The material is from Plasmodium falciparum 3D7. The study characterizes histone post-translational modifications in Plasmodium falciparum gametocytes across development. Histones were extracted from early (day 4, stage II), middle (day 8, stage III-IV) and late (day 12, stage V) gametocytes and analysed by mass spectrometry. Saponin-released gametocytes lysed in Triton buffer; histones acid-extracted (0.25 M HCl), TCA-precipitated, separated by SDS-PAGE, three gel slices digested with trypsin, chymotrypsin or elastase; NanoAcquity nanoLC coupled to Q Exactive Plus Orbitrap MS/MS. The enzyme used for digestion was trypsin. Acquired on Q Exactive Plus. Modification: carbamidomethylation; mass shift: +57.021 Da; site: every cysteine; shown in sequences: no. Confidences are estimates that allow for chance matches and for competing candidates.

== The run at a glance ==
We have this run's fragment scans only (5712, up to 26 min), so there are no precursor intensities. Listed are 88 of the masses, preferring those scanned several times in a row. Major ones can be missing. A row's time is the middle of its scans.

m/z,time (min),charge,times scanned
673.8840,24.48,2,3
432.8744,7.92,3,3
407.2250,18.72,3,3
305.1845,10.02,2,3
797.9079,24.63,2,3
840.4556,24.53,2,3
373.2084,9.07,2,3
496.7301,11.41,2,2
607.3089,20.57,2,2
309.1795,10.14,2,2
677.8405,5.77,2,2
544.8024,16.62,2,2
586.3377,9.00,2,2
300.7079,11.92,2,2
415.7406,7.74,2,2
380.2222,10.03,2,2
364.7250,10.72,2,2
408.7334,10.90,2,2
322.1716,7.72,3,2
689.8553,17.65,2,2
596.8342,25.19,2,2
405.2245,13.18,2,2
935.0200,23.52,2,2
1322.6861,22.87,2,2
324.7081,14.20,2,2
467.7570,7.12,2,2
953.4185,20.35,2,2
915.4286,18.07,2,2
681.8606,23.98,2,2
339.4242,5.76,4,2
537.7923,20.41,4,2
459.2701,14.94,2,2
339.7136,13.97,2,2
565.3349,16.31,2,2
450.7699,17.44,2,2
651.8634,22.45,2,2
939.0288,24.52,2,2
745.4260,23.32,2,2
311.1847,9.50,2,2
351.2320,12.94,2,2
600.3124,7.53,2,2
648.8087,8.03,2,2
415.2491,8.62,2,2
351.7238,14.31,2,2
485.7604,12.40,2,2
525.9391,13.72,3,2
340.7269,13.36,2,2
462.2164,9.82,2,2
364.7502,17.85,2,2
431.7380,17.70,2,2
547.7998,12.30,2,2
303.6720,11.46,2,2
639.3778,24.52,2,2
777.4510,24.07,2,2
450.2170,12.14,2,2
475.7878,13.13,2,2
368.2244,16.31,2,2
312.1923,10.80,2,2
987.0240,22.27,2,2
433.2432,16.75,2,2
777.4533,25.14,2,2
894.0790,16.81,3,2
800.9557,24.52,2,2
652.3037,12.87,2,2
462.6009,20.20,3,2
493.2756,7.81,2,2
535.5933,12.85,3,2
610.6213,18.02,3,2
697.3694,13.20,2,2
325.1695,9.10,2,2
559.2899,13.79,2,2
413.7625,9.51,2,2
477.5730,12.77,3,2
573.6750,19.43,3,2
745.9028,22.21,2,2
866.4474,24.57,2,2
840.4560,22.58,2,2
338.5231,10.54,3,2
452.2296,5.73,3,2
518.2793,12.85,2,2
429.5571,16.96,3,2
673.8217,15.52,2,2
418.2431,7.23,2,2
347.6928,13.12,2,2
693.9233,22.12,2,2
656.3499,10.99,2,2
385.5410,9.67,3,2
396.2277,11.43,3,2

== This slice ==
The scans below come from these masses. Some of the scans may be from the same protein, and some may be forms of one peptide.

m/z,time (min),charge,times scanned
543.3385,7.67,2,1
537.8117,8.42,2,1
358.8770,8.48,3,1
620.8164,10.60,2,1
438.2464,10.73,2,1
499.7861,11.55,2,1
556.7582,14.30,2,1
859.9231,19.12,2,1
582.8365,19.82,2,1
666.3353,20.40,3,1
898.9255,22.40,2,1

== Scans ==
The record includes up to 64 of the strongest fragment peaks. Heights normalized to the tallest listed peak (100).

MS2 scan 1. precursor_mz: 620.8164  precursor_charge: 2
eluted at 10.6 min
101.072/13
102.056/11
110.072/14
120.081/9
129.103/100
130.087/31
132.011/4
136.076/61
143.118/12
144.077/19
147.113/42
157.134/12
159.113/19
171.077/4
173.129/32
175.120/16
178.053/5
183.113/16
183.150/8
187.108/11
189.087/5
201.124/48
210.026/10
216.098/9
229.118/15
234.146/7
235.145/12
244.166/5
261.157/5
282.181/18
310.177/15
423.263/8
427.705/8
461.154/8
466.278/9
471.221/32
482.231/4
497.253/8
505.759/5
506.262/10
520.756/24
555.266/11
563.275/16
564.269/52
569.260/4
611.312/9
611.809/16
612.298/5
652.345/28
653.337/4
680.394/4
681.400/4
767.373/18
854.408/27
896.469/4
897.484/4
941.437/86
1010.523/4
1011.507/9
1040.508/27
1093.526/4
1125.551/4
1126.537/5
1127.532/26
Identified fragments: y1 +R at 175.120, y3 +KY at 466.278, y5 +GE at 652.345, y6 +D at 767.373, y7 +S at 854.408, y7++ at 427.705, y8 +S at 941.437, y8++ at 471.221, y9 +V at 1040.508, y9++ at 520.756, y10 +S at 1127.532, y10++ at 564.269, b2 +IS at 201.124, y10-H2O++ at 555.266, b2-H2O at 183.113, b3-H2O at 282.181, a2 at 173.129, parent-H2O++ at 611.809, parent-NH3++ at 612.298, int(SV-CO) at 159.113, int(SV) at 187.108, Imm-E at 102.056, Imm-Y at 136.076
Putative IDs: {"ISVSSDGEKYR": "confident"}

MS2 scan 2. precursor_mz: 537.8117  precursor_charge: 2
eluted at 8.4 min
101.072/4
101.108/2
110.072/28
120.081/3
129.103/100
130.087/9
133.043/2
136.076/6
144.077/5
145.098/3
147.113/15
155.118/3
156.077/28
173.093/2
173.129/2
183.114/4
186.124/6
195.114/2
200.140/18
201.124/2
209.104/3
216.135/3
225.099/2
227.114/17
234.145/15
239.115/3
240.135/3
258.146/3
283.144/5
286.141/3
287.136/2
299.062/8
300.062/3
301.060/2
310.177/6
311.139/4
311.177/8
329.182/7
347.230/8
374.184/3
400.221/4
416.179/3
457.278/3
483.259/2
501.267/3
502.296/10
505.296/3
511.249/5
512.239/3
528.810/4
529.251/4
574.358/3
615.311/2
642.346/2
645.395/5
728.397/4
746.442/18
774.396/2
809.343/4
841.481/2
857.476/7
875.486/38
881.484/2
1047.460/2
Identified fragments: y1 +K at 147.113, y2 +S at 234.145, y3 +I at 347.230, y5 +NI at 574.358, y6 +A at 645.395, y7 +T at 746.442, y8 +E at 875.486, y9++ +K at 502.296, b2 +AK at 200.140, b3 +E at 329.182, b5 +TA at 501.267, b6 +N at 615.311, b7 +I at 728.397, b8 +I at 841.481, y1-H2O at 129.103, y1-NH3 at 130.087, y2-H2O at 216.135, y8-H2O at 857.476, b2-NH3 at 183.114, b5-H2O at 483.259, parent-H2O++ at 528.810, int(TAN) at 287.136, int(TANI) at 400.221, int(ETAN) at 416.179, Imm-K at 101.108
Putative IDs: {"AKETANIISK": "confident"}

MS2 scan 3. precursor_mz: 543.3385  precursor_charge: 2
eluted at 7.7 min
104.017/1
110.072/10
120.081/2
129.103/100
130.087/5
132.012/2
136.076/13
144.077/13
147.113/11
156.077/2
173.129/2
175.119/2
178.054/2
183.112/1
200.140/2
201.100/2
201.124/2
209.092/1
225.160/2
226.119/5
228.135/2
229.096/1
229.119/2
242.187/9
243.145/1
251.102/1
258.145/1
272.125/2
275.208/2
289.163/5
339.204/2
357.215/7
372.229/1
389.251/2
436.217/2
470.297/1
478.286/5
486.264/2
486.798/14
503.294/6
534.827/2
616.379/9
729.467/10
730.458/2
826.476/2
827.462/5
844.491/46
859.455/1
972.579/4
Identified fragments: y1 +K at 147.113, y2 +K at 275.208, y3 +N at 389.251, y4 +N at 503.294, y5 +L at 616.379, y6 +I at 729.467, y7 +D at 844.491, y8 +K at 972.579, y8++ at 486.798, b2 +LK at 242.187, b3 +D at 357.215, b4 +I at 470.297, y1-H2O at 129.103, y1-NH3 at 130.087, y3-NH3 at 372.229, y4-NH3 at 486.264, y7-H2O at 826.476, y7-NH3 at 827.462, y8-NH3++ at 478.286, b2-NH3 at 225.160, b3-H2O at 339.204, parent-NH3++ at 534.827, int(LN-CO) at 200.140, int(NN-CO) at 201.100, int(DI-CO) at 201.124, int(LN) at 228.135, int(NN) at 229.096, int(DI) at 229.119, int(NK) at 243.145
Putative IDs: {"LKDILNNKK": "confident"}

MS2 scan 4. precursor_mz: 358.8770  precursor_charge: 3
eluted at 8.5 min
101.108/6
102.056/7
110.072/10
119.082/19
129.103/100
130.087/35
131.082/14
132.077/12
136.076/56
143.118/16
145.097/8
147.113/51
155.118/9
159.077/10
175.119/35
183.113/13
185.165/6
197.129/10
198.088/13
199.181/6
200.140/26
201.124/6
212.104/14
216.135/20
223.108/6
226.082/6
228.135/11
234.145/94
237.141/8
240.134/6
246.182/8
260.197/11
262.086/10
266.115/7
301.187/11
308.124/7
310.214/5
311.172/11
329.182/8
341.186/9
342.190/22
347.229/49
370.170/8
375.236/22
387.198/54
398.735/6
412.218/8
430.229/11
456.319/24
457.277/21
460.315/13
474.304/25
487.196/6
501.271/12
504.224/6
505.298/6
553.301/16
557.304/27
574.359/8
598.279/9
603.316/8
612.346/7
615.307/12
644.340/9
The same neutral mass as scan 2, at another charge and at about the same time. The peaks in common include that scan's b2, b3, b5, b6, y1, y2, y3 and y5.
Identified fragments: y1 +K at 147.113, y2 +S at 234.145, y3 +I at 347.229, y4 +I at 460.315, y5 +N at 574.359, b2 +AK at 200.140, b3 +E at 329.182, b4 +T at 430.229, b5 +A at 501.271, b6 +N at 615.307, y1-H2O at 129.103, y1-NH3 at 130.087, y2-H2O at 216.135, b2-NH3 at 183.113, b3-H2O at 311.172, b4-H2O at 412.218, b6-NH3 at 598.279, a3 at 301.187, Imm-K at 101.108, Imm-E at 102.056
Putative IDs: {"AKETANIISK": "confident"}

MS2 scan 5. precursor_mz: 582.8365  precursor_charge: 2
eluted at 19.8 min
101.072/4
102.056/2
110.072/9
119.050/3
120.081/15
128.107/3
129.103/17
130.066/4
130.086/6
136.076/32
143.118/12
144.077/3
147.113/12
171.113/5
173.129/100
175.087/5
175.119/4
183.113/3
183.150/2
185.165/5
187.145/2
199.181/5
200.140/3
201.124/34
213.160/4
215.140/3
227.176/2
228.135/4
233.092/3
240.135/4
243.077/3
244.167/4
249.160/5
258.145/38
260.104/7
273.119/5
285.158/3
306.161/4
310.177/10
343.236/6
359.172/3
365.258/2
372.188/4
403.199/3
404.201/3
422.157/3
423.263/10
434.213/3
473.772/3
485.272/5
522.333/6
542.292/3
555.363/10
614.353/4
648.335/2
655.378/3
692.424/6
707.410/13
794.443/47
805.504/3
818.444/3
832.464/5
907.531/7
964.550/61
Identified fragments: y1 +K at 147.113, y2 +Y at 310.177, y3 +L at 423.263, y4 +V at 522.333, y6 +GQ at 707.410, y7 +S at 794.443, y8 +L at 907.531, y9 +G at 964.550, b2 +SL at 201.124, b3 +G at 258.145, y1-H2O at 129.103, y1-NH3 at 130.086, y9-H2O++ at 473.772, b2-H2O at 183.113, b3-H2O at 240.135, a2 at 173.129, int(LG-CO) at 143.118, int(LG) at 171.113, int(VL-CO) at 185.165, int(QV-CO) at 200.140, int(VL) at 213.160, int(QV) at 228.135, int(SGQ) at 273.119, int(GQV) at 285.158, int(SGQV) at 372.188, Imm-Q at 101.072, Imm-Y at 136.076
Putative IDs: {"SLGLSGQVLYK": "confident"}

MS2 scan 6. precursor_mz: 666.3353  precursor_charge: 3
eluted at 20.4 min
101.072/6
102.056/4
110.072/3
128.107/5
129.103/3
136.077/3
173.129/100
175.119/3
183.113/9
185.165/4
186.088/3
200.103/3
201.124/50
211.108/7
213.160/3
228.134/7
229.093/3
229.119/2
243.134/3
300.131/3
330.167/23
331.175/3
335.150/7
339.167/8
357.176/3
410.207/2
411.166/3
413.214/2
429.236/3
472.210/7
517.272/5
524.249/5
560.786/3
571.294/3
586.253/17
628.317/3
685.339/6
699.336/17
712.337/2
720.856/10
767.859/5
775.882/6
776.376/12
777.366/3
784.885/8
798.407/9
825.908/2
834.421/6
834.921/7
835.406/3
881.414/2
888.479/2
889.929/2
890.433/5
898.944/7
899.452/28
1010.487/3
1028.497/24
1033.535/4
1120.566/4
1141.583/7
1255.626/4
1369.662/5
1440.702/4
Identified fragments: y1 +R at 175.119, y2 +C at 335.150, y3 +H at 472.210, y4 +N at 586.253, y5 +I at 699.336, y6 +V at 798.407, y7 +T at 899.452, y8 +E at 1028.497, y9 +L at 1141.583, y9++ at 571.294, y10 +N at 1255.626, y10++ at 628.317, y11 +N at 1369.662, y11++ at 685.339, y12 +A at 1440.702, y12++ at 720.856, y13++ +Q at 784.885, y14++ +V at 834.421, y15++ +E at 898.944, b2 +SI at 201.124, b3 +E at 330.167, b4 +V at 429.236, y8-H2O at 1010.487, y12-NH3++ at 712.337, y13-H2O++ at 775.882, y13-NH3++ at 776.376, y14-NH3++ at 825.908, y15-H2O++ at 889.929, y15-NH3++ at 890.433, b2-H2O at 183.113, a2 at 173.129, int(VI-CO) at 185.165, int(AN) at 186.088, int(QA) at 200.103, int(EV-H2O) at 211.108, int(VI) at 213.160, int(VQ) at 228.134, int(NN) at 229.093, int(EV) at 229.119, int(IE) at 243.134, int(ANN) at 300.131, int(EVQ-H2O) at 339.167, int(EVQ) at 357.176, int(VQAN) at 413.214, Imm-Q at 101.072, Imm-E at 102.056, Imm-H at 110.072, y14++ isotope at 834.921
Putative IDs: {"SIEVQANNLETVINHCR": "confident"}

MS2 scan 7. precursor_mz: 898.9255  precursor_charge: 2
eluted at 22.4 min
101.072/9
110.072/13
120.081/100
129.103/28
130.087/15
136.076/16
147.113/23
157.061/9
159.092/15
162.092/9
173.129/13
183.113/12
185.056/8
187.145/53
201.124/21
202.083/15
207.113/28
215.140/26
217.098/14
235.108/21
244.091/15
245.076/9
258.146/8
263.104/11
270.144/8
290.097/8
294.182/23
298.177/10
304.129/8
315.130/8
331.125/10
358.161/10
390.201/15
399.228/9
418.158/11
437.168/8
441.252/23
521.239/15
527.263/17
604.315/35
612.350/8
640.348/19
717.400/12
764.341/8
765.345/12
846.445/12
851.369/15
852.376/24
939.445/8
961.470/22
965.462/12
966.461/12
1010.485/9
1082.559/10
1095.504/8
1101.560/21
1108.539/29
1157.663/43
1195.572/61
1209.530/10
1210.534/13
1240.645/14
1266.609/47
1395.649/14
Identified fragments: y1 +K at 147.113, y2 +F at 294.182, y3 +F at 441.252, y4 +Y at 604.315, y5 +I at 717.400, y6 +E at 846.445, y7 +D at 961.470, y8 +F at 1108.539, y9 +S at 1195.572, y10 +A at 1266.609, y11 +E at 1395.649, b2 +IS at 201.124, y1-H2O at 129.103, y1-NH3 at 130.087, b2-H2O at 183.113, b3-H2O at 270.144, a2 at 173.129, int(SN) at 202.083, int(SF-CO) at 207.113, int(SF-H2O) at 217.098, int(SF) at 235.108, int(DE) at 245.076, int(FD) at 263.104, int(NEA) at 315.130, int(SNE) at 331.125, int(DEI) at 358.161, int(SSNE) at 418.158, Imm-F at 120.081, Imm-Y at 136.076
Putative IDs: {"ISSNEASFDEIYFFK": "confident"}

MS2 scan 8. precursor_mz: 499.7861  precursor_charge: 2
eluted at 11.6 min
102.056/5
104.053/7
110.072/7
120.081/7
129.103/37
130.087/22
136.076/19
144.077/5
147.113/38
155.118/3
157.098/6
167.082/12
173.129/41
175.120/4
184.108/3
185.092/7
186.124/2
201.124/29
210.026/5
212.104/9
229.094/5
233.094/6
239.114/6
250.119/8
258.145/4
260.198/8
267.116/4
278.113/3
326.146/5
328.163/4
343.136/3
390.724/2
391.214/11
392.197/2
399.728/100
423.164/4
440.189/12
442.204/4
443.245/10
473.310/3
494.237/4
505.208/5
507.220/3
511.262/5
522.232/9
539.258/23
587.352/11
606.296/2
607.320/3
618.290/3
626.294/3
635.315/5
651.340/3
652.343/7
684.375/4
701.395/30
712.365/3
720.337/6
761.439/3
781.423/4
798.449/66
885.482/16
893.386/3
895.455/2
Identified fragments: y1 +K at 147.113, y2 +I at 260.198, y4 +NV at 473.310, y5 +N at 587.352, y6 +N at 701.395, y7 +P at 798.449, y7++ at 399.728, y8 +S at 885.482, y8++ at 443.245, b2 +IS at 201.124, y1-H2O at 129.103, y1-NH3 at 130.087, y6-NH3 at 684.375, y7-NH3 at 781.423, y7-NH3++ at 391.214, a2 at 173.129, int(SP-CO) at 157.098, int(SP-H2O) at 167.082, int(PN-CO) at 184.108, int(SP) at 185.092, int(PN) at 212.104, int(NN) at 229.094, int(PNN) at 326.146, int(NNV) at 328.163, int(NNN) at 343.136, int(PNNN) at 440.189, int(NNNV) at 442.204, int(PNNNV) at 539.258, int(PNNNVI) at 652.343
Putative IDs: {"ISPNNNVIK": "confident"}

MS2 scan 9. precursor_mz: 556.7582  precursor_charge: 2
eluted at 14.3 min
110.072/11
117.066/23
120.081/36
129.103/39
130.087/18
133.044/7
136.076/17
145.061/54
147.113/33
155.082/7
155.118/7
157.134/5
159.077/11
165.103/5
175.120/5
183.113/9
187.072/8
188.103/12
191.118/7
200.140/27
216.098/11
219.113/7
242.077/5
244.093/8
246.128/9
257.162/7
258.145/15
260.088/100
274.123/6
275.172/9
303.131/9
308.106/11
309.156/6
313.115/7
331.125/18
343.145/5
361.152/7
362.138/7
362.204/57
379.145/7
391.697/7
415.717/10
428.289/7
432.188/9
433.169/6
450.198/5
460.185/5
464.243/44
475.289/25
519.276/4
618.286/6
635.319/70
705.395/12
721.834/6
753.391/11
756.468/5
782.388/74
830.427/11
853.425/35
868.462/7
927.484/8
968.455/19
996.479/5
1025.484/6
Identified fragments: y1 +K at 147.113, y2 +Q at 275.172, y3 +S at 362.204, y4 +I at 475.289, y5 +C at 635.319, y6 +F at 782.388, y6++ at 391.697, y7 +A at 853.425, y8 +D at 968.455, b2 +SG at 145.061, b3 +D at 260.088, b4 +A at 331.125, y1-H2O at 129.103, y1-NH3 at 130.087, y2-H2O at 257.162, y2-NH3 at 258.145, y5-H2O++ at 309.156, b3-H2O at 242.077, b4-H2O at 313.115, b5-H2O at 460.185, a2 at 117.066, a4 at 303.131, int(DA-CO) at 159.077, int(DA) at 187.072, int(SQ-CO) at 188.103, int(AF-CO) at 191.118, int(SQ) at 216.098, int(AF) at 219.113, int(GDA) at 244.093, int(CI-CO) at 246.128, int(CI) at 274.123, int(FC) at 308.106, int(CIS-H2O) at 343.145, int(CIS) at 361.152, int(AFC) at 379.145, Imm-F at 120.081, Imm-C(cam) at 133.044
Putative IDs: {"SGDAFCISQK": "confident"}

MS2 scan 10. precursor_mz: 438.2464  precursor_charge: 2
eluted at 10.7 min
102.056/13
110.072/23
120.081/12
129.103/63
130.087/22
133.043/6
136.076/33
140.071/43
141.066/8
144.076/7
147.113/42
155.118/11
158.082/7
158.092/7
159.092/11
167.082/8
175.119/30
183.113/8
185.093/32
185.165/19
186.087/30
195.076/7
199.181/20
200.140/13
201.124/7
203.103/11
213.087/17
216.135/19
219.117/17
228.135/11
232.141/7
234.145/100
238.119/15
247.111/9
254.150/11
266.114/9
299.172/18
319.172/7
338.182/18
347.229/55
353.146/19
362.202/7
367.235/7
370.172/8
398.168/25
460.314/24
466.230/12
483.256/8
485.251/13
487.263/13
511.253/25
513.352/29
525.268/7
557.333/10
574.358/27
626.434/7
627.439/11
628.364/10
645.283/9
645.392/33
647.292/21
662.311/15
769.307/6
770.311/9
Compared with scan 2, the neutral mass is about 199.13 Da lighter. The peaks in common include that scan's y1, y2, y3, y5 and y6.
Identified fragments: y1 +K at 147.113, y2 +S at 234.145, y3 +I at 347.229, y4 +I at 460.314, y5 +N at 574.358, y6 +A at 645.392, y1-H2O at 129.103, y1-NH3 at 130.087, y2-H2O at 216.135, y5-NH3 at 557.333, y6-NH3 at 628.364, b2-H2O at 213.087, b4-H2O at 398.168, b5-H2O at 511.253, a1 at 102.056, a2 at 203.103, int(ANI) at 299.172
Putative IDs: {"ETANIISK": "confident"}

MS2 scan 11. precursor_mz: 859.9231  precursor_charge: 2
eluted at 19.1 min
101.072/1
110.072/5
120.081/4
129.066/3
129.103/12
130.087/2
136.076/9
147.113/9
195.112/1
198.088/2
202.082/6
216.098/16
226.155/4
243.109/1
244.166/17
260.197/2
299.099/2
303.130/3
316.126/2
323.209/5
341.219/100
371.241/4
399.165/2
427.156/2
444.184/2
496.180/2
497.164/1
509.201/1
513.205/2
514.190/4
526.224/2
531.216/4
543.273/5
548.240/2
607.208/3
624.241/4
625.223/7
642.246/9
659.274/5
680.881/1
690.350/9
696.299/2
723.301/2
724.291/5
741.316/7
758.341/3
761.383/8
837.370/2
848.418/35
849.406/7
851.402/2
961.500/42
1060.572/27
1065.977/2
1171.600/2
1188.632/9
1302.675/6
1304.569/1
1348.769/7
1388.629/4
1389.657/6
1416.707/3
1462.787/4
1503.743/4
Identified fragments: y1 +K at 147.113, y2 +P at 244.166, y3 +P at 341.219, y5 +SD at 543.273, y6 +F at 690.350, y7 +A at 761.383, y8 +S at 848.418, y9 +I at 961.500, y10 +V at 1060.572, y11 +Q at 1188.632, y12 +N at 1302.675, y13 +N at 1416.707, y14 +S at 1503.743, b2 +TN at 216.098, b3 +S at 303.130, b5 +NN at 531.216, b6 +Q at 659.274, b7 +V at 758.341, y1-H2O at 129.103, y1-NH3 at 130.087, y2-H2O at 226.155, y3-H2O at 323.209, y11-NH3 at 1171.600, b2-H2O at 198.088, b4-H2O at 399.165, b5-H2O at 513.205, b5-NH3 at 514.190, b6-NH3 at 642.246, b7-NH3 at 741.316, parent-NH3++ at 851.402, int(PP) at 195.112, int(NS) at 202.082, int(NQ) at 243.109, int(NSN) at 316.126, int(SNNQ) at 444.184, Imm-Q at 101.072, Imm-F at 120.081
Putative IDs: {"TNSNNQVISAFSDPPK": "confident"}

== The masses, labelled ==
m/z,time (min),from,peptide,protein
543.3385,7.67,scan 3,LKDILNNKK,"Serine/threonine-protein phosphatase PGAM5, mitochondrial (Q8I1V2)"
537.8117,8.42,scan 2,AKETANIISK,"Serine/threonine-protein phosphatase PGAM5, mitochondrial (Q8I1V2)"
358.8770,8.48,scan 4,AKETANIISK,"Serine/threonine-protein phosphatase PGAM5, mitochondrial (Q8I1V2)"
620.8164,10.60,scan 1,ISVSSDGEKYR,LCCL domain-containing protein (Q8IK83)
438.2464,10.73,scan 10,ETANIISK,"Serine/threonine-protein phosphatase PGAM5, mitochondrial (Q8I1V2)"
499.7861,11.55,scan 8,ISPNNNVIK,M18AAP
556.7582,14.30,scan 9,SGDAFCISQK,LCCL domain-containing protein (Q8IK83)
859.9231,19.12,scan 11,TNSNNQVISAFSDPPK,LCCL domain-containing protein (Q8IK83)
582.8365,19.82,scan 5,SLGLSGQVLYK,M18AAP
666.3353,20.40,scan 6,SIEVQANNLETVINHCR,LCCL domain-containing protein (Q8IK83)
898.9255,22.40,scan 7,ISSNEASFDEIYFFK,LCCL domain-containing protein (Q8IK83)

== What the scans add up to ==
- Scans 1, 6, 7, 9 and 11: 5 peptides of LCCL domain-containing protein (PF3D7_1475500, Q8IK83). These scans cover residues 101-111, 119-133, 216-231, 277-286 and 430-446 of its 1620 residues.
- Scans 2, 3, 4 and 10: 3 peptides of Serine/threonine-protein phosphatase PGAM5, mitochondrial (PF3D7_0413500, Q8I1V2). These scans cover residues 141-149 and 161-170 of its 295 residues.
- Scans 5 and 8: 2 peptides of Aspartyl aminopeptidase (M18AAP, Q8I2J3). These scans cover residues 94-102 and 125-135 of its 570 residues.